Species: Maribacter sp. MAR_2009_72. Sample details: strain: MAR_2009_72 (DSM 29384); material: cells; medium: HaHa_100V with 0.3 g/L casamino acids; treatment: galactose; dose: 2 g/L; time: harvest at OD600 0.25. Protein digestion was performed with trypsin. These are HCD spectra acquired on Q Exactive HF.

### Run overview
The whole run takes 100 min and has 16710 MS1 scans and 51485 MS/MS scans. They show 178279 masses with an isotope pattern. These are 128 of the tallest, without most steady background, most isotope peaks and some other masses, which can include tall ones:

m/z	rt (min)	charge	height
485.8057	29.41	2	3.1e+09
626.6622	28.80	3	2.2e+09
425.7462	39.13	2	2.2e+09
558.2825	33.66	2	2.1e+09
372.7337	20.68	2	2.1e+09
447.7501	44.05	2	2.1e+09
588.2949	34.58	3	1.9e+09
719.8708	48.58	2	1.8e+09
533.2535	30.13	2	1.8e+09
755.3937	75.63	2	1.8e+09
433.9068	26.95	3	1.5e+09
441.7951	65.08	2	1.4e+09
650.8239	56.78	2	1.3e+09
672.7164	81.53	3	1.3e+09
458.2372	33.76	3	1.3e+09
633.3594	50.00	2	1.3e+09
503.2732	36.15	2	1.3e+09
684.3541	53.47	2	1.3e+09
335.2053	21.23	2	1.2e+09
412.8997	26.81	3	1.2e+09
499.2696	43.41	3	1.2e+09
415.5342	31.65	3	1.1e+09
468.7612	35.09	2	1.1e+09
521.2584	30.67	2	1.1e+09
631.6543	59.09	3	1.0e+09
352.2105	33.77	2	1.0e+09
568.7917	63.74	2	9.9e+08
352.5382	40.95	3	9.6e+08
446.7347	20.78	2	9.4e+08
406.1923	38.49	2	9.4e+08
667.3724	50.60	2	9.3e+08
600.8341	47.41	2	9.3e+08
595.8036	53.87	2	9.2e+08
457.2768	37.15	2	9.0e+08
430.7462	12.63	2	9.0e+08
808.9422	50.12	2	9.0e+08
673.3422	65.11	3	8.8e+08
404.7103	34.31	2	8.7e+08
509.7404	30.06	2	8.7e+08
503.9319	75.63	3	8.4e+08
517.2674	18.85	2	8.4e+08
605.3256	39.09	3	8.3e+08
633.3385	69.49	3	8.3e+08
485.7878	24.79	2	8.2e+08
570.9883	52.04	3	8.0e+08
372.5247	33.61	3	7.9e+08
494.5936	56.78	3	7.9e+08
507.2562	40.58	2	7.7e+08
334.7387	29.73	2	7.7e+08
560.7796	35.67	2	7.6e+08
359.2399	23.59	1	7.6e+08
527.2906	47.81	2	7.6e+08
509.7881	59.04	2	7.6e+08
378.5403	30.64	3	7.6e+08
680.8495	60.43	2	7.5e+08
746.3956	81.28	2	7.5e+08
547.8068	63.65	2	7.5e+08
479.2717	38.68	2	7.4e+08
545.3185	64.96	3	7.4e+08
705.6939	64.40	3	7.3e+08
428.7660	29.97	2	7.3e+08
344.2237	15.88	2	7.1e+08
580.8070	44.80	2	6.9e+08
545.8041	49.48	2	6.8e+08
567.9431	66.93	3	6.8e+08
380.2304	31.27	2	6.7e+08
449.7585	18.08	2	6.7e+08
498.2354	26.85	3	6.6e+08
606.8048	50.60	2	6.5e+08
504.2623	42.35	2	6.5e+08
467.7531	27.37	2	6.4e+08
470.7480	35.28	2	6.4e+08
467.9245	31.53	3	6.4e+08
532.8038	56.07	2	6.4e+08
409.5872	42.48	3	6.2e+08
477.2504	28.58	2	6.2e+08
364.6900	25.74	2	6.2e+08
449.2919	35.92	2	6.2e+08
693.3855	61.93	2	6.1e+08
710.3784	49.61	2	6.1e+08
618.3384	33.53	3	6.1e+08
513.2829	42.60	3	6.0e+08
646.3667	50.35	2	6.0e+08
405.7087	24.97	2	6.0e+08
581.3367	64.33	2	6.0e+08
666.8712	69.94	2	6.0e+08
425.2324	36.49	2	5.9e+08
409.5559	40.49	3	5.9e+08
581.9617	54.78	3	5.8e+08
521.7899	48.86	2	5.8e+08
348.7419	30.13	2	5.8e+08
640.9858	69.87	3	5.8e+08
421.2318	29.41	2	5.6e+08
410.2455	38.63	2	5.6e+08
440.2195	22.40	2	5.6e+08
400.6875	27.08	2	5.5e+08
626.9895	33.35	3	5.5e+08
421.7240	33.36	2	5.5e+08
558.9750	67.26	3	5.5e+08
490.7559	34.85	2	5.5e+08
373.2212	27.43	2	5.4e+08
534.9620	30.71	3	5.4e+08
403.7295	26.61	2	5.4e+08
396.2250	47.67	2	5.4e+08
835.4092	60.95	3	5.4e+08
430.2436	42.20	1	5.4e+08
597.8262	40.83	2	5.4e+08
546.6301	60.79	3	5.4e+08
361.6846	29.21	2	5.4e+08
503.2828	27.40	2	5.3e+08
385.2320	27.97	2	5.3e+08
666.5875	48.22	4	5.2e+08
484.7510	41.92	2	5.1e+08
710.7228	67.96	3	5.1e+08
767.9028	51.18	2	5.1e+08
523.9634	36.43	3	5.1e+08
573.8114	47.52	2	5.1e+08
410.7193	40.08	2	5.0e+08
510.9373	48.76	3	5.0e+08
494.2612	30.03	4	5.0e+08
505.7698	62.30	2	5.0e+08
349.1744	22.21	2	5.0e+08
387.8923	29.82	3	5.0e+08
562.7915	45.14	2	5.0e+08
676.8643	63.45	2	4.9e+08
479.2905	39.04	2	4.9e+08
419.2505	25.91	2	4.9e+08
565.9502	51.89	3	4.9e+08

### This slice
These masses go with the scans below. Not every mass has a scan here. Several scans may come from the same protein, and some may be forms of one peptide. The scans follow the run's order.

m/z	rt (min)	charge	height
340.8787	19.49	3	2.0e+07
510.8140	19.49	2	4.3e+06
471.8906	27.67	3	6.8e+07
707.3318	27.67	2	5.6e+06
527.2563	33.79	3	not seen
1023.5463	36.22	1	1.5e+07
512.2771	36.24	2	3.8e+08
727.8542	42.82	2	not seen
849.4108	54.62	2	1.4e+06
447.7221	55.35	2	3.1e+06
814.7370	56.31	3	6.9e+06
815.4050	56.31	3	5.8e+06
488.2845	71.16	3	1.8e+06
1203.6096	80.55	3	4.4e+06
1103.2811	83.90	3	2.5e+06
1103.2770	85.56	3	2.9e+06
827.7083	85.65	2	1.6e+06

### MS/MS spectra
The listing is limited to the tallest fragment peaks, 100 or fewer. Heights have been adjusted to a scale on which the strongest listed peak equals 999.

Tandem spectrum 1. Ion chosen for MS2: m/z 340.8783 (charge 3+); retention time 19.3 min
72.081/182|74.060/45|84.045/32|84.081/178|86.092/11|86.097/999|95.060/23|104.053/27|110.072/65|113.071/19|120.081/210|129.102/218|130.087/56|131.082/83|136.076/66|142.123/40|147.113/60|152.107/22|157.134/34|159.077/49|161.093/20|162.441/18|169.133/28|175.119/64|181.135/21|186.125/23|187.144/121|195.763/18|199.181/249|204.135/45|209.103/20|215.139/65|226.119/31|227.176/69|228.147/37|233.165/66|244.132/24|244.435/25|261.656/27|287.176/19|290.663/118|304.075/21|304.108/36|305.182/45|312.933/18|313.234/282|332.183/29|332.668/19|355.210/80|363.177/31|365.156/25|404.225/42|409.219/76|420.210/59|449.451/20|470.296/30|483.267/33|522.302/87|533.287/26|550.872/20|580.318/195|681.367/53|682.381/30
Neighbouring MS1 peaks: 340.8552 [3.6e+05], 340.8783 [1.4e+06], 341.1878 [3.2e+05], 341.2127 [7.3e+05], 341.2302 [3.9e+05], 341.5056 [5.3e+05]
Assignments:
y1^2+	74.060
Imm-Q-NH3	84.045
Imm-K-NH3	84.081
Imm-L/I	86.097
Imm-H	110.072
y1-H2O	129.102
y1-NH3	130.087
y1	147.113
int. LT-CO	187.144
a2	199.181
int. HA	209.103
int. LT	215.139
int. PQ	226.119
b2	227.176
y5^2+	290.663
y6-H2O^2+	332.183
y3	355.210
int. PQH	363.177
y4	483.267
y5	580.318
y6	681.367
Ranked matches: {"IILTPQHAK": "99%"}
From: DUF3467 domain-containing protein (SAMN05192540_0181, A0A1H4J7G8, Maribacter dokdonensis)

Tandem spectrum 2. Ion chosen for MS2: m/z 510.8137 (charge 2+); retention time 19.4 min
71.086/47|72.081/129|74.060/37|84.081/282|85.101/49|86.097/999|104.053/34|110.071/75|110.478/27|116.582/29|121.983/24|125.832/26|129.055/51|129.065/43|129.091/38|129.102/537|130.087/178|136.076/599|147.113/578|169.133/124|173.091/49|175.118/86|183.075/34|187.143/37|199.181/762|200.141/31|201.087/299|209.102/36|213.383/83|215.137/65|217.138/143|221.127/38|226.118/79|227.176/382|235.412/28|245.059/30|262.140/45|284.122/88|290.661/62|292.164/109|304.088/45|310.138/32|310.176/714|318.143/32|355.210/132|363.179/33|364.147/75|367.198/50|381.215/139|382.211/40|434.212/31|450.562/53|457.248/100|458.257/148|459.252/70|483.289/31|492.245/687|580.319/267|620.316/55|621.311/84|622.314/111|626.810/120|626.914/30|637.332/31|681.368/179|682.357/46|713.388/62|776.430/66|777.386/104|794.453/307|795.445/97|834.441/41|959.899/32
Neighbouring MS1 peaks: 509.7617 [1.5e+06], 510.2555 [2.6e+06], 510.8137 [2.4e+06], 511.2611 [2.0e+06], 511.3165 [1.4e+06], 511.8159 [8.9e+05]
The same neutral mass as scan 1, at another charge and at about the same time. The peaks in common include that scan's b2, y1, y3, y5, y5^2+ and y6.
Assignments:
Imm-T	74.060
Imm-K-NH3	84.081
Imm-L/I	86.097
Imm-H	110.071
y1-H2O	129.102
y1-NH3	130.087
y1	147.113
a2	199.181
y2-H2O	200.141
b2	227.176
y5^2+	290.661
y3	355.210
int. PQH	363.179
int. PQHA	434.212
y5	580.319
y6	681.368
y7	794.453
Ranked matches: {"IILTPQHAK": "95%"}
From: DUF3467 domain-containing protein (SAMN05192540_0181, A0A1H4J7G8, Maribacter dokdonensis)

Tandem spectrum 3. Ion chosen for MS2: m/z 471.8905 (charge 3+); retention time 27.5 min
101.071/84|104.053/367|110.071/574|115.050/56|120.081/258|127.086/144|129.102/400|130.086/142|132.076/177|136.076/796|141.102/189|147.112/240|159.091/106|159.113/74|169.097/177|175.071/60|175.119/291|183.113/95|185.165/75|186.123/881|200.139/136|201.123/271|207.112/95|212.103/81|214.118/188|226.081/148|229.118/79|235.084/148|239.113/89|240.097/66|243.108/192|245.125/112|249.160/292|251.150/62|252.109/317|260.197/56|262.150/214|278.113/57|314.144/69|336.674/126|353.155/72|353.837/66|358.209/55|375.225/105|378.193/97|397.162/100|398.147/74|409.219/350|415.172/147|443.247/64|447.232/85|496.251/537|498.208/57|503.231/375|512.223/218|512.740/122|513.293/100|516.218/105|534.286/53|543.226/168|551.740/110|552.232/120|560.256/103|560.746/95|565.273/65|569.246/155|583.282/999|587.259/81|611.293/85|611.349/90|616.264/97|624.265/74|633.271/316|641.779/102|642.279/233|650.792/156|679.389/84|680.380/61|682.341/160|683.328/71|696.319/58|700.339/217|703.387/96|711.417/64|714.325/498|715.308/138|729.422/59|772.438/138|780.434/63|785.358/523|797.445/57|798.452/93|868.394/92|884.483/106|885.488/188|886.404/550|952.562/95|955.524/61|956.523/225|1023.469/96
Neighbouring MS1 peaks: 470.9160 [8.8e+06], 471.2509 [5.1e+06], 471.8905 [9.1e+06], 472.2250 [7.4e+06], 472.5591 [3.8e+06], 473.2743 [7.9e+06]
Assignments:
Imm-M	104.053
Imm-H	110.071
Imm-F	120.081
Imm-Y	136.076
int. SS	175.071
y1	175.119
int. HT	239.113
y2-NH3	245.125
a2	249.160
int. NH	252.109
y2	262.150
int. YN	278.113
int. NHT	353.155
y3	409.219
int. YNH	415.172
y4	496.251
b9^2+	503.231
int. YNHT	516.218
y10-H2O^2+	560.256
y10-NH3^2+	560.746
y5-H2O	565.273
y5	583.282
b5-H2O	611.293
y11-H2O^2+	641.779
y11-NH3^2+	642.279
y11^2+	650.792
b6-H2O	682.341
y6-H2O	696.319
b6	700.339
y6	714.325
y7	785.358
y8-H2O	868.394
y8	886.404
y9	1023.469
Ranked matches: {"IYNHTAMSSFSR": "99%"}
Further peaks fit a co-eluting peptide: NVNQASSVVHLDK, charge 3, m/z 470.92; its peaks: y1 147.112, b2 214.118, y3 375.225, y5 611.349, y8 884.483, y9 955.524

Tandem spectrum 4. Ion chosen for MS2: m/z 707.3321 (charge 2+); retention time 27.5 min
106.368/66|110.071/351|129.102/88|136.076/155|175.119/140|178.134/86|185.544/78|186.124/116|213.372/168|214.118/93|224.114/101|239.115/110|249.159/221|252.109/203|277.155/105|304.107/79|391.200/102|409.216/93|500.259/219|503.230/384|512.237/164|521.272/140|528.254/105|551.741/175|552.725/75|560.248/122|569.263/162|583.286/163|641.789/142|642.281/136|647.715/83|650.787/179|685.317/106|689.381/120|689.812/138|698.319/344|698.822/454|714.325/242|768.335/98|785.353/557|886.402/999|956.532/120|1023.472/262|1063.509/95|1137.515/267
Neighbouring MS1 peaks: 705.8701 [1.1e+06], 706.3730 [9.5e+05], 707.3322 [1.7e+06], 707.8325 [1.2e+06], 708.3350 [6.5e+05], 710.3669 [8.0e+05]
The same neutral mass as scan 3, in a different charge state and at about the same time. Shared peaks include that scan's y1, y3, y5, y6, y7, y8, y9 and y11^2+.
Assignments:
Imm-H	110.071
Imm-Y	136.076
y1	175.119
int. NH-CO	224.114
int. HT	239.115
a2	249.159
int. NH	252.109
b2	277.155
b3	391.200
y3	409.216
a4	500.259
b9^2+	503.230
y9^2+	512.237
b4	528.254
y10-H2O^2+	560.248
y10^2+	569.263
y5	583.286
y11-H2O^2+	641.789
y11-NH3^2+	642.281
y11^2+	650.787
p-H2O^2+	698.319
p-NH3^2+	698.822
y6	714.325
y7-NH3	768.335
y7	785.353
y8	886.402
y9	1023.472
y10	1137.515
Ranked matches: {"IYNHTAMSSFSR": "99%"}

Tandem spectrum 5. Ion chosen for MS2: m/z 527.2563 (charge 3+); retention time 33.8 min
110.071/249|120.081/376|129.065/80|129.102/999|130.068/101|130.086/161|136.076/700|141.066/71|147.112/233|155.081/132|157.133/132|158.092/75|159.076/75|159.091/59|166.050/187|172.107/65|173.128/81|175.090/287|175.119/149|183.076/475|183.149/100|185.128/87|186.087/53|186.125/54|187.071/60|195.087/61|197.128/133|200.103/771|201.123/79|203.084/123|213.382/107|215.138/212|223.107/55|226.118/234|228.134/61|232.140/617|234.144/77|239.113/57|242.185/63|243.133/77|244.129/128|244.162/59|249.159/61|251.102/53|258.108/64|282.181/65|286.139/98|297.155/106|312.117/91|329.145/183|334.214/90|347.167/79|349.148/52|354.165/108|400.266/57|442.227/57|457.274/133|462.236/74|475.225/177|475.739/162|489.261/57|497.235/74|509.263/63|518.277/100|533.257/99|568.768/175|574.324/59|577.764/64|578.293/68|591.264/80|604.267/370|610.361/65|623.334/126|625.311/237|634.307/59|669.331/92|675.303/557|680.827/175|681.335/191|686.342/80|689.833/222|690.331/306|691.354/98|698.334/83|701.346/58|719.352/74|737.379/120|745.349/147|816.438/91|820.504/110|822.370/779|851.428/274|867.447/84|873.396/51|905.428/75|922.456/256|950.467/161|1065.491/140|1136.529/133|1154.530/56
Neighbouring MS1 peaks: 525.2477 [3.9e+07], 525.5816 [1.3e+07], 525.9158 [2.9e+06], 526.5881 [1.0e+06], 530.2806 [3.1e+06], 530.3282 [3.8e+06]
Assignments:
Imm-F	120.081
int. LA-CO	157.133
y1-NH3	158.092
int. AD-CO	159.076
a2	172.107
y1	175.119
b2-NH3	183.076
int. LA	185.128
int. AD	187.071
b2	200.103
int. EL-CO	215.138
y2	232.140
int. EL	243.133
int. DK	244.129
int. QE	258.108
b3-NH3	312.117
b3	329.145
y3	347.167
b4	442.227
int. ADKF	462.236
y4	475.225
y8^2+	475.739
y10^2+	568.768
y5	604.267
y11^2+	625.311
y6	675.303
y12-H2O^2+	680.827
y12^2+	689.833
y12^2+ isotope	690.331
y13-NH3^2+	745.349
y7	822.370
y8	950.467
y9	1065.491
y10	1136.529
Ranked matches: {"AQELADKFAEQDGR as its M+2 isotope": "99%"}

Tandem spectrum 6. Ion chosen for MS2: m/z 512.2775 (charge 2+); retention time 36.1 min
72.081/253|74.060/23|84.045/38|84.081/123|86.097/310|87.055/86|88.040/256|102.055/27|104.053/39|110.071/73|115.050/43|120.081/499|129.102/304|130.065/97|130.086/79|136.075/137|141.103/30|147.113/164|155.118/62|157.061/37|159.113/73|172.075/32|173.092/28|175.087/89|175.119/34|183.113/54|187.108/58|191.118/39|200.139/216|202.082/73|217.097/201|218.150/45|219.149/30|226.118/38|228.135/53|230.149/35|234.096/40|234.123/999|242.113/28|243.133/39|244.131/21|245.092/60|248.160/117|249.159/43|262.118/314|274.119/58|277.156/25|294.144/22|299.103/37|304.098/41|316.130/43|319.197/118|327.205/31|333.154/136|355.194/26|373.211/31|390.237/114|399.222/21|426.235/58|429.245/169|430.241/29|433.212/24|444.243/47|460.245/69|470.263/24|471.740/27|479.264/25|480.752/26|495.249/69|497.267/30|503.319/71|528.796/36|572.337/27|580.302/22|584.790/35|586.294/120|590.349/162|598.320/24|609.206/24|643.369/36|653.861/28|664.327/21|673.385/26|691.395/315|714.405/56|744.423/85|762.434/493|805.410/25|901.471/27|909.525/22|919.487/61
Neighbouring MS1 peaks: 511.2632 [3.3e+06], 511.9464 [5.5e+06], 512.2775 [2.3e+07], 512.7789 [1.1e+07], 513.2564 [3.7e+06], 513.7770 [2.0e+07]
Assignments:
Imm-T	74.060
Imm-K-NH3	84.081
Imm-L/I	86.097
a1	87.055
Imm-F	120.081
y1-H2O	129.102
y1-NH3	130.086
y1	147.113
int. AT	173.092
int. AAT-H2O	226.118
y2-H2O	230.149
a2	234.123
int. AAT	244.131
b2-NH3	245.092
y2	248.160
b2	262.118
b3-NH3	316.130
y3	319.197
b3	333.154
y4-NH3	373.211
y4	390.237
y5	503.319
y6-H2O	572.337
y6	590.349
y7-H2O	673.385
y7	691.395
y8-H2O	744.423
y8	762.434
Ranked matches: {"NFATSLAATK": "99%"}

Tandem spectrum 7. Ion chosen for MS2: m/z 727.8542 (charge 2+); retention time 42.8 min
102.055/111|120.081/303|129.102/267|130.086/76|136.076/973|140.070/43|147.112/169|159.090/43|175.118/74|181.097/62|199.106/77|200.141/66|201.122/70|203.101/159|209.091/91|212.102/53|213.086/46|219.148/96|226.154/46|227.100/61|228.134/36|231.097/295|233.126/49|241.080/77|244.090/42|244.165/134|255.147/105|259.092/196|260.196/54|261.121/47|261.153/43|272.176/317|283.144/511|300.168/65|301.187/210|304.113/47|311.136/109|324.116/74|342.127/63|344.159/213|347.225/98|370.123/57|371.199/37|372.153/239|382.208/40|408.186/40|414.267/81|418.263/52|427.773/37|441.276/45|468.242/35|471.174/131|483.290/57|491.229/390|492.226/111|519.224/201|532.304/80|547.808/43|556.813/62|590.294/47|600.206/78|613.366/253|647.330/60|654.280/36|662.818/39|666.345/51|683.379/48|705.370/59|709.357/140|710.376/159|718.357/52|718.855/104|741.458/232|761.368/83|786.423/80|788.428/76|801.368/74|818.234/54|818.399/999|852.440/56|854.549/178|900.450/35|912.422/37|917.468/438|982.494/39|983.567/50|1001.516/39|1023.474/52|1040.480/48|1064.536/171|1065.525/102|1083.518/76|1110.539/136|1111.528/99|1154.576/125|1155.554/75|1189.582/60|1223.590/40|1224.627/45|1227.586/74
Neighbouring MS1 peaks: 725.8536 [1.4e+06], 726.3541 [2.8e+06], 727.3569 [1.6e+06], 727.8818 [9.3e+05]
Assignments:
a1	102.055
Imm-F	120.081
y1-H2O	129.102
y1-NH3	130.086
Imm-Y	136.076
y1	147.112
a2	199.106
b2-H2O	209.091
b2	227.100
y2	260.196
y3	347.225
b3-H2O	372.153
int. PYF	408.186
y4	418.263
b4-H2O	519.224
y5	532.304
y6	647.330
y12^2+	662.818
p-H2O^2+	718.357
p-H2O^2+ isotope	718.855
y7	761.368
y8-NH3	801.368
y8	818.399
y9-NH3	900.450
y9	917.468
y10	1064.536
y11	1227.586
Ranked matches: {"EPYFVGNDNASIK as its M+1 isotope": "99%"}

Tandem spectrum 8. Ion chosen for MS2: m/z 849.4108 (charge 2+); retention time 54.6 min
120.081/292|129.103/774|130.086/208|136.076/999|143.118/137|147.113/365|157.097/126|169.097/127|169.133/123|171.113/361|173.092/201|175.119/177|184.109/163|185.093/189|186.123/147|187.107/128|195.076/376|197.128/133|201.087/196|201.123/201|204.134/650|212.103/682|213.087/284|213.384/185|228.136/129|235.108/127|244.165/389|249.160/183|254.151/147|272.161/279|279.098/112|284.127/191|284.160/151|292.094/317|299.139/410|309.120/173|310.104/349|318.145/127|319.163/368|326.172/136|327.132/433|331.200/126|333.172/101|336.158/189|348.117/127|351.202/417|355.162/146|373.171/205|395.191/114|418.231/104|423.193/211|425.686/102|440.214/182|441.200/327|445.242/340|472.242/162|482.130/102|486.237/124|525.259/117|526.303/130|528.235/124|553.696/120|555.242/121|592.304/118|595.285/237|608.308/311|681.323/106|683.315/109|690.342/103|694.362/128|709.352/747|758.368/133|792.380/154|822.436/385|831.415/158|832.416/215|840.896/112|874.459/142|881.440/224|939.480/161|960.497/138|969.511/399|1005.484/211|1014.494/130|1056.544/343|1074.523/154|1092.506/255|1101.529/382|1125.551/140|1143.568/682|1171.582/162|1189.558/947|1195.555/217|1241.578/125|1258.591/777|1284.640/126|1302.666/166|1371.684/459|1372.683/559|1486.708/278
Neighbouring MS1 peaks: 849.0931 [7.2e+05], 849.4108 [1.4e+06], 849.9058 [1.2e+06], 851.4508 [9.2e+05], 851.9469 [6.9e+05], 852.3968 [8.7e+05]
Assignments:
Imm-F	120.081
y1-H2O	129.103
y1-NH3	130.086
Imm-Y	136.076
y1	147.113
int. SP-CO	157.097
a2	184.109
int. SP	185.093
b2-NH3	195.076
b2	212.103
int. PD	213.087
int. SF	235.108
y2	244.165
a3	299.139
b3-H2O	309.120
b3-NH3	310.104
int. PDL	326.172
b3	327.132
y3	331.200
b4-NH3	423.193
b4	440.214
int. PDLD	441.200
y4	445.242
b5	555.242
y5	608.308
y6	709.352
y14^2+	792.380
y7	822.436
p-NH3^2+	840.896
y8	969.511
y9	1056.544
y10-H2O	1125.551
y10	1143.568
y11-NH3	1241.578
y11	1258.591
y12	1371.684
y12 isotope	1372.683
y13	1486.708
Ranked matches: {"NPDLDSSFITYNSPK": "99%"}

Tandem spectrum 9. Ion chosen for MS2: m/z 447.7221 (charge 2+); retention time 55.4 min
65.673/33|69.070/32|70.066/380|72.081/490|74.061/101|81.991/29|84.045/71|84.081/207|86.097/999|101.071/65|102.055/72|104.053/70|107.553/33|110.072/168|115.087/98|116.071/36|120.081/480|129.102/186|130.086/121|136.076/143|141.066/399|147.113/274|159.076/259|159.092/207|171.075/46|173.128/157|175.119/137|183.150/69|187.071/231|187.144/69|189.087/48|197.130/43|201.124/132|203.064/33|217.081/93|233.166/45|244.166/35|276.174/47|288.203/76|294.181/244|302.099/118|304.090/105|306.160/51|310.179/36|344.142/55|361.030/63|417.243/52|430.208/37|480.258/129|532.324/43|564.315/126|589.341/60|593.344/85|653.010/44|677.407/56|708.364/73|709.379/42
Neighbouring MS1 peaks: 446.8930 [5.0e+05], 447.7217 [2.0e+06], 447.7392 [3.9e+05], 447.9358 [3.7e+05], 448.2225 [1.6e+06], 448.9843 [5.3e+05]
Assignments:
Imm-K-NH3	84.081
Imm-L/I	86.097
Imm-F	120.081
y1-H2O	129.102
y1-NH3	130.086
y1	147.113
a2	159.076
Imm-W	159.092
b2	187.071
y2	294.181
b3	302.099
int. DDL	344.142
y3	480.258
y4	593.344
y5	708.364
Ranked matches: {"ADDLWFK": "99%"}
From: Glycosyl transferase family 2 (SAMN05192545_2242, A0ABY0ULI3, Maribacter dokdonensis)

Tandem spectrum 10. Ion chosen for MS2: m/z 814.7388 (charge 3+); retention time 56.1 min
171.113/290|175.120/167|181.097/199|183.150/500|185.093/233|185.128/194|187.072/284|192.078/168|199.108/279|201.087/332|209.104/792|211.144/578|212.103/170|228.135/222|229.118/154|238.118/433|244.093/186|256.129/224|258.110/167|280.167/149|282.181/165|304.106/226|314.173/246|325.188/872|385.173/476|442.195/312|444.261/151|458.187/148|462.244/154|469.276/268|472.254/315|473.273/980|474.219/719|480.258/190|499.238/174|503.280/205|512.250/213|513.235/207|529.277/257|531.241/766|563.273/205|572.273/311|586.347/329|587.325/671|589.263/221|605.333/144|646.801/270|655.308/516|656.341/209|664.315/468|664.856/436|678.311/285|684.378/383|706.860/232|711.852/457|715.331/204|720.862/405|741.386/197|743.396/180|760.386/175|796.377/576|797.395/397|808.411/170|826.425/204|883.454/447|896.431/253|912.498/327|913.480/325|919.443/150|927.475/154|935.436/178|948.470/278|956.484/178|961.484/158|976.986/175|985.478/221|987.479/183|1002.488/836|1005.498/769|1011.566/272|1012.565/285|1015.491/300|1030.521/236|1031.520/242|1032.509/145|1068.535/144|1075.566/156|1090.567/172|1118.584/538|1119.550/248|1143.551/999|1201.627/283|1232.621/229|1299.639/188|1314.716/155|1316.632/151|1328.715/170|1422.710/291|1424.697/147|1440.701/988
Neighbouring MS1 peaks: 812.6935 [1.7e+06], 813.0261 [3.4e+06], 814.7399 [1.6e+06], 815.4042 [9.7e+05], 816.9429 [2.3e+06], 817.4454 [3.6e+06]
Assignments:
y2-H2O	201.087
b2	209.104
int. GPT-H2O	238.118
int. GPT	256.129
y3-H2O	258.110
int. PLN	325.188
int. PTGE	385.173
int. EQPS	442.195
b5-H2O	462.244
int. PLNF	472.254
y5	474.219
b5	480.258
b9-H2O^2+	499.238
y6-H2O	513.235
int. PLNFG	529.277
y6	531.241
b10-H2O^2+	563.273
b10^2+	572.273
b12-H2O^2+	655.308
b12^2+	664.315
y7	678.311
b13-H2O^2+	711.852
b13^2+	720.862
b14-H2O^2+	760.386
b17^2+	956.484
y10-NH3	985.478
y10	1002.488
b9	1015.491
b10	1143.551
y13	1299.639
b13-H2O	1422.710
b13	1440.701
Ranked matches: {"AHGTIKDYEQPSIPLNFGPTGEA": "65%", "AHGTIKDYEQPSIPINFGPTGEA": "25%"}
I/L variants: identical fragment masses.
From: DUF3467 domain-containing protein (SAMN05192540_0181, A0A1H4J7G8, Maribacter dokdonensis)

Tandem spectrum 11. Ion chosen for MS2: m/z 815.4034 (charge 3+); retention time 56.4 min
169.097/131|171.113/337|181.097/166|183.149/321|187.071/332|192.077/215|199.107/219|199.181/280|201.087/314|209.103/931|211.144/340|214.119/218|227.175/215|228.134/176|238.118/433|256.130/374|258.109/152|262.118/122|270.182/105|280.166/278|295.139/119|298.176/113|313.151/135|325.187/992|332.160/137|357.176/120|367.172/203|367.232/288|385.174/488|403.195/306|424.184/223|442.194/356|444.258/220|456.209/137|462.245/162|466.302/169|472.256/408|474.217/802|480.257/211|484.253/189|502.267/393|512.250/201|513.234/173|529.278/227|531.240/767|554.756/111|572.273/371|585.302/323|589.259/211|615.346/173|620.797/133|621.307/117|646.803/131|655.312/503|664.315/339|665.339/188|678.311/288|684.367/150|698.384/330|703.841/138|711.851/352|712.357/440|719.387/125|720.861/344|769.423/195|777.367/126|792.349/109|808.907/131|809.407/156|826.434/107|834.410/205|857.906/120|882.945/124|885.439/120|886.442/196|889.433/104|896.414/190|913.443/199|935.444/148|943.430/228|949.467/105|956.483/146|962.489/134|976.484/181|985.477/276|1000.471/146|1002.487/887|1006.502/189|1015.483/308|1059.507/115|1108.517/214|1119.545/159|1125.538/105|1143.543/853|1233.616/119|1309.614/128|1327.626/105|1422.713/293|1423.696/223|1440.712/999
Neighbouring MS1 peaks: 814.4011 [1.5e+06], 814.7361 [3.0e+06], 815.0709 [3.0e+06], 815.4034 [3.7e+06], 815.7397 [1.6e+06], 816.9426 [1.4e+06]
Assignments:
int. PT-CO	171.113
int. PT-H2O	181.097
int. IP-CO	183.149
int. GE	187.071
int. PT	199.107
y2-H2O	201.087
b2	209.103
int. IP	211.144
int. IN	228.134
int. GPT-H2O	238.118
int. GPT	256.130
y3-H2O	258.109
int. NF	262.118
int. PSI-H2O	280.166
int. QPS-H2O	295.139
int. PSI	298.176
int. QPS	313.151
int. PIN	325.187
b4	367.172
int. PTGE	385.174
int. FGPT	403.195
int. EQPS	442.194
y5-H2O	456.209
b5-H2O	462.245
int. PINF	472.256
y5	474.217
b5	480.257
y6-H2O	513.234
int. PINFG	529.278
y6	531.240
b10^2+	572.273
b11^2+	620.797
b12-H2O^2+	655.312
b12^2+	664.315
y7	678.311
b13-H2O^2+	711.851
b13-H2O^2+ isotope	712.357
b13^2+	720.861
y8	792.349
b16^2+	882.945
b8	886.442
b17^2+	956.483
b18-NH3^2+	976.484
y10	1002.487
b9	1015.483
b10-H2O	1125.538
b10	1143.543
b12-H2O	1309.614
b12	1327.626
b13-H2O	1422.713
b13-NH3	1423.696
b13	1440.712
Ranked matches: {"AHGTIKDYEQPSIPINFGPTGEA as its M+2 isotope": "50%", "AHGTIKDYEQPSIPLNFGPTGEA as its M+2 isotope": "50%"}
I/L variants: identical fragment masses.
From: DUF3467 domain-containing protein (SAMN05192540_0181, A0A1H4J7G8, Maribacter dokdonensis)

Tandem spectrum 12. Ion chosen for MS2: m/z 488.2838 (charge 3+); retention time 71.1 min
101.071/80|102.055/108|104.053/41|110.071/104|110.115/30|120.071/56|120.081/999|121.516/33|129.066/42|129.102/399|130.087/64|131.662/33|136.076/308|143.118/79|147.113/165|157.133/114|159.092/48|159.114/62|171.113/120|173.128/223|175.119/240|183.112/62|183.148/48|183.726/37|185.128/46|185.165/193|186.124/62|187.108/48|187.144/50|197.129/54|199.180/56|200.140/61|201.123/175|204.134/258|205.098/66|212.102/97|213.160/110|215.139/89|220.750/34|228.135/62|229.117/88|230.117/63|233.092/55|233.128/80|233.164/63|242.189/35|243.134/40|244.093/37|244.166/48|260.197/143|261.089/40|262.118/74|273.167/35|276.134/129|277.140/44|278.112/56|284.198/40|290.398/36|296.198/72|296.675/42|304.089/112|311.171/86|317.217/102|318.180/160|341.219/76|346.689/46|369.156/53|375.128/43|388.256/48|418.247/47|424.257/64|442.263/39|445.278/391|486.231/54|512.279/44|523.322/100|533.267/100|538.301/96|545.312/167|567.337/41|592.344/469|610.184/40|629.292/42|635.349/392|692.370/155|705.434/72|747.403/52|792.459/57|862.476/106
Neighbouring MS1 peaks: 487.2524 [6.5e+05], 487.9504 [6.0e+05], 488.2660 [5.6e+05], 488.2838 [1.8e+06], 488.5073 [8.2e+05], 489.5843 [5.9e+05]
Assignments:
Imm-Q	101.071
Imm-E	102.055
Imm-F	120.081
y1-H2O	129.102
y1-NH3	130.087
y1	147.113
y3^2+	159.114
a2	185.165
y2-H2O	186.124
y2-NH3	187.108
y2	204.134
b2	213.160
int. FGA	276.134
y6^2+	296.675
y3	317.217
int. LFG	318.180
b3	341.219
y4	388.256
b4-H2O	424.257
b4	442.263
y5	445.278
b5-H2O	523.322
y6	592.344
y7	705.434
y8	792.459
Ranked matches: {"IVQTVESLFGALGK as its M+1 isotope": "99%"}

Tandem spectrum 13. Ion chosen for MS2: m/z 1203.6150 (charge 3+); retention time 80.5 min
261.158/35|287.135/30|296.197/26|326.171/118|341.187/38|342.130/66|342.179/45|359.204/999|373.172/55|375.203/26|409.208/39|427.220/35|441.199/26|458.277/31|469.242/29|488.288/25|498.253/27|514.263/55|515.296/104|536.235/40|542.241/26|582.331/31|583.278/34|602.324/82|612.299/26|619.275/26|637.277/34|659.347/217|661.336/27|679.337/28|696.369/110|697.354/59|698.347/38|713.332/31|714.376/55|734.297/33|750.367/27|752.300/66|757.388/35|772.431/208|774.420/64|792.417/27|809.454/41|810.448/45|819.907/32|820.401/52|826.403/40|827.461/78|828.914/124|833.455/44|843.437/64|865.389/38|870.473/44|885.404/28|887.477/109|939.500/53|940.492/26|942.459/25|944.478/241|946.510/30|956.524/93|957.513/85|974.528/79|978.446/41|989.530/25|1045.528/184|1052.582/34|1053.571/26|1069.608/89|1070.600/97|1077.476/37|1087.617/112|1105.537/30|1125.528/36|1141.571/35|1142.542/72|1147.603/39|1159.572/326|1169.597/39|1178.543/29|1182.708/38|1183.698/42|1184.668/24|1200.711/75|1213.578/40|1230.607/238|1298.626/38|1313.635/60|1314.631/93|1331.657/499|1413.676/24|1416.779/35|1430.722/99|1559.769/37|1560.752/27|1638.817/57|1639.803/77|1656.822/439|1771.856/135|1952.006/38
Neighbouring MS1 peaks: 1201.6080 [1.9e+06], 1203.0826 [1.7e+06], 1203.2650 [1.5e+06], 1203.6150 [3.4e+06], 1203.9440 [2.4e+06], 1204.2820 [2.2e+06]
Assignments:
int. LF	261.158
int. TGQ	287.135
b3-H2O	296.197
int. LDP	326.171
int. DPE	342.130
y3-NH3	342.179
y3	359.204
int. SGLD	373.172
int. NLF	375.203
int. PEVT	427.220
int. DPEV	441.199
y4	458.277
int. NLFL	488.288
int. PEVTA	498.253
y11-H2O^2+	514.263
y5	515.296
b6-H2O	582.331
y6	602.324
int. PEVTAN	612.299
y7	659.347
b7-H2O	696.369
b7-NH3	697.354
b7	714.376
y8	772.431
b8-H2O	809.454
y17-H2O^2+	819.907
y17-NH3^2+	820.401
b8	827.461
y17^2+	828.914
y10	944.478
b9-H2O	956.524
b9-NH3	957.513
b9	974.528
y11	1045.528
b10-H2O	1069.608
b10-NH3	1070.600
b10	1087.617
y12-H2O	1141.571
y12-NH3	1142.542
y12	1159.572
b11	1200.711
y13-NH3	1213.578
y13	1230.607
y14-H2O	1313.635
y14-NH3	1314.631
y14	1331.657
b13	1416.779
y15	1430.722
y16	1559.769
y17-H2O	1638.817
y17-NH3	1639.803
y17	1656.822
y18	1771.856
b18	1952.006
Ranked matches: {"LSITGQNLFLITDYSGLDPEVTANTGDLGSGVPSR as its M+1 isotope": "99%"}

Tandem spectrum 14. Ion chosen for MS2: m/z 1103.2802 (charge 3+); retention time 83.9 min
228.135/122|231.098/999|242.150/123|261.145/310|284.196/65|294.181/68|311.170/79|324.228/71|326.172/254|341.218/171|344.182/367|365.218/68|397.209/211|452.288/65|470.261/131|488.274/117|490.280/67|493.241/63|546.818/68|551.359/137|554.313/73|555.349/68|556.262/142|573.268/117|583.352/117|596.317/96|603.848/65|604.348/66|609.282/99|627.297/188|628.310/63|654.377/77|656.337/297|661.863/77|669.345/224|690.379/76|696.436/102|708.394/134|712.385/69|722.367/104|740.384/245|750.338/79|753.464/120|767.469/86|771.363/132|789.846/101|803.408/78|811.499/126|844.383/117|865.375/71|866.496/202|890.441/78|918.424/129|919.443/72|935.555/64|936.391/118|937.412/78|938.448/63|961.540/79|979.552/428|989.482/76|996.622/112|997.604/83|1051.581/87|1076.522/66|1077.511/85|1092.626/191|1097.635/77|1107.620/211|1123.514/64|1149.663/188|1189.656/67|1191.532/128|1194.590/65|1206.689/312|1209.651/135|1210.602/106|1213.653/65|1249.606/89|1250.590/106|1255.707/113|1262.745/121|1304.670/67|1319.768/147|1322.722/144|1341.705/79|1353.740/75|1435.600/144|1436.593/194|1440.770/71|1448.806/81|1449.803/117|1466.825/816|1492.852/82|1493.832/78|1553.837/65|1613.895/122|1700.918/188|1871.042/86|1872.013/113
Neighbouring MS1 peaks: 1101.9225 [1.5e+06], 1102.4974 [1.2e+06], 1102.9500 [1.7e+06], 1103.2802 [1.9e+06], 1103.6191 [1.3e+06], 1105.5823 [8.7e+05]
Assignments:
int. QV	228.135
b2	231.098
int. IQ	242.150
y2	261.145
int. LLG	284.196
int. PII	324.228
b3-H2O	326.172
int. IQV	341.218
b3	344.182
int. PDIA	397.209
int. PIIQ	452.288
y4-H2O	470.261
y4	488.274
int. PIIQV	551.359
b5	556.262
y5-H2O	583.352
b6	669.345
y6-H2O	696.436
a7	712.385
b7-H2O	722.367
b7	740.384
y7	811.499
y9	996.622
b10	1051.581
b12	1209.651
y12	1255.707
b13	1322.722
y14-H2O	1448.806
y14-NH3	1449.803
y14	1466.825
b15	1492.852
y15	1613.895
y16	1700.918
y18	1871.042
Ranked matches: {"TEIPDIAPTISALLGISFPNGTTGKPIIQVLE as its M+2 isotope": "99%"}

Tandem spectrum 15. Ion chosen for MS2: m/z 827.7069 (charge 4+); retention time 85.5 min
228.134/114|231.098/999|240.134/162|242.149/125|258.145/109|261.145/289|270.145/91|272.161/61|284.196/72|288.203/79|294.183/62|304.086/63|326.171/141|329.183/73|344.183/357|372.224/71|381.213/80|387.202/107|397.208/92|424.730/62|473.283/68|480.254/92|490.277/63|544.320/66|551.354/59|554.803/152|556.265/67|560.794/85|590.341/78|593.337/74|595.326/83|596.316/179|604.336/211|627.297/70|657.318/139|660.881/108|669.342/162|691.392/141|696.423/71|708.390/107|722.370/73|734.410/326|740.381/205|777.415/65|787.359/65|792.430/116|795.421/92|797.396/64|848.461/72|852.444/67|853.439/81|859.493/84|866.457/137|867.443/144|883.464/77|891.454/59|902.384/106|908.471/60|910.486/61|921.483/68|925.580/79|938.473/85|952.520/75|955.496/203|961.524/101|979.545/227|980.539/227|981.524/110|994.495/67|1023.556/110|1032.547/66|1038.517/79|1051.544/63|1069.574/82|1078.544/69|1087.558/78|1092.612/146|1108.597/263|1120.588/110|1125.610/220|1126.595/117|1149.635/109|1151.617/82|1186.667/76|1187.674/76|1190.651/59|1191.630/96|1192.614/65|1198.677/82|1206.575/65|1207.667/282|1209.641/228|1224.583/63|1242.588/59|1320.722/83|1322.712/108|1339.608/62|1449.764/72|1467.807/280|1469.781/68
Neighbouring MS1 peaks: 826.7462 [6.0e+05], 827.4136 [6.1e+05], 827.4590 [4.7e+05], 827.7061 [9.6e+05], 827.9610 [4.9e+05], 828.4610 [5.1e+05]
Assignments:
b2	231.098
int. GIS-H2O	240.134
int. GIS	258.145
y2	261.145
int. APT	270.145
int. ISA	272.161
int. LLG	284.196
b3-H2O	326.171
b3	344.183
int. PDIA	397.208
int. PIIQV	551.354
b5	556.265
b6	669.342
y6-H2O	696.423
b7-H2O	722.370
y14^2+	734.410
b7	740.381
a9	910.486
b9	938.473
b11-H2O	1120.588
b12-H2O	1191.630
b12	1209.641
b13	1322.712
y14	1467.807
Ranked matches: {"TEIPDIAPTISALLGISFPN[Deamidated]GTTGKPIIQVLE as its M+1 isotope": "85%"}

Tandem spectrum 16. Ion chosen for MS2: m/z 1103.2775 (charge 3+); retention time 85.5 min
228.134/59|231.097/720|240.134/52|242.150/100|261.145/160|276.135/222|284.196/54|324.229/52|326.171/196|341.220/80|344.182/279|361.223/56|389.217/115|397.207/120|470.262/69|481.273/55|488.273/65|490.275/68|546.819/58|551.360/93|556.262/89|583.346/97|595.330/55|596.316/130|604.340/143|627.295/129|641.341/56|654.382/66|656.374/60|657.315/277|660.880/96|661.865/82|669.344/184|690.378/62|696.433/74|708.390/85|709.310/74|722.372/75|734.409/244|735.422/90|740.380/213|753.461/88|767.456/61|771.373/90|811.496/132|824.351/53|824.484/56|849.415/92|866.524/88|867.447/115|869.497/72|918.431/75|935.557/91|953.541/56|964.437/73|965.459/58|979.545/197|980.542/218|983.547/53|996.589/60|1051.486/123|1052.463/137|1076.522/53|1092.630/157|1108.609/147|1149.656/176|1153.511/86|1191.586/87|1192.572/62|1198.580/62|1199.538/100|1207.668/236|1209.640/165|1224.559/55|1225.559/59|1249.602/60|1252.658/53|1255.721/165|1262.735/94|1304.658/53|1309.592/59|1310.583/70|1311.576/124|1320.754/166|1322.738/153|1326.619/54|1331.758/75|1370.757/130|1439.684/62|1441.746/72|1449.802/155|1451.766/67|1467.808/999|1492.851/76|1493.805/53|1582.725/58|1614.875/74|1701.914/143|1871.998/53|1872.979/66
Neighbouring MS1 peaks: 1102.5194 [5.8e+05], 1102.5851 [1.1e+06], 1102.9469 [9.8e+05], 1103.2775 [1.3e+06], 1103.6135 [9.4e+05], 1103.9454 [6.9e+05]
Assignments:
int. QV	228.134
b2	231.097
int. IQ	242.150
y2	261.145
int. LLG	284.196
int. PII	324.229
b3-H2O	326.171
int. IQV	341.220
b3	344.182
int. PDIA	397.207
y4-H2O	470.262
y4	488.273
int. PIIQV	551.360
b5	556.262
y5-H2O	583.346
b6	669.344
y6-H2O	696.433
b7-H2O	722.372
y14^2+	734.409
b7	740.380
y7	811.496
b12	1209.640
y12	1255.721
b13	1322.738
y13	1370.757
y14-H2O	1449.802
y14	1467.808
y15	1614.875
y16	1701.914
y18	1871.998
Ranked matches: {"TEIPDIAPTISALLGISFPN[Deamidated]GTTGKPIIQVLE as its M+1 isotope": "90%"}

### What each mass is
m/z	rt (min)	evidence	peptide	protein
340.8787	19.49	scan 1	IILTPQHAK	DUF3467 domain-containing protein (A0A1H4J7G8)
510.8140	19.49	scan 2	IILTPQHAK	DUF3467 domain-containing protein (A0A1H4J7G8)
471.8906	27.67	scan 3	IYNHTAMSSFSR	-
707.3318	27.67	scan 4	IYNHTAMSSFSR	-
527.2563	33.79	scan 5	AQELADKFAEQDGR as its M+2 isotope	-
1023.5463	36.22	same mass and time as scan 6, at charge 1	NFATSLAATK	-
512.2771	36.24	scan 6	NFATSLAATK	-
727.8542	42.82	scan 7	EPYFVGNDNASIK as its M+1 isotope	-
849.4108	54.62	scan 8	NPDLDSSFITYNSPK	-
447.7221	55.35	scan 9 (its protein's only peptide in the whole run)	ADDLWFK	Glycosyl transferase family 2 (A0ABY0ULI3) (rests on one peptide)
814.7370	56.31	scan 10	AHGTIKDYEQPSIPLNFGPTGEA (I or L uncertain)	DUF3467 domain-containing protein (A0A1H4J7G8)
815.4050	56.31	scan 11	AHGTIKDYEQPSIPINFGPTGEA as its M+2 isotope (I or L uncertain)	DUF3467 domain-containing protein (A0A1H4J7G8)
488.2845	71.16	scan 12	IVQTVESLFGALGK as its M+1 isotope	-
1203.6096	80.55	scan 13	LSITGQNLFLITDYSGLDPEVTANTGDLGSGVPSR as its M+1 isotope	-
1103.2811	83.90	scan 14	TEIPDIAPTISALLGISFPNGTTGKPIIQVLE as its M+2 isotope	-
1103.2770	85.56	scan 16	TEIPDIAPTISALLGISFPN[Deamidated]GTTGKPIIQVLE as its M+1 isotope	-
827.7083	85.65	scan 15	TEIPDIAPTISALLGISFPN[Deamidated]GTTGKPIIQVLE as its M+1 isotope	-

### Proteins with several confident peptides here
- Scans 1, 2, 10 and 11: 3 peptides of DUF3467 domain-containing protein (SAMN05192540_0181, A0A1H4J7G8, Maribacter dokdonensis). These scans cover residues 58-66 and 82-104 of its 104 residues.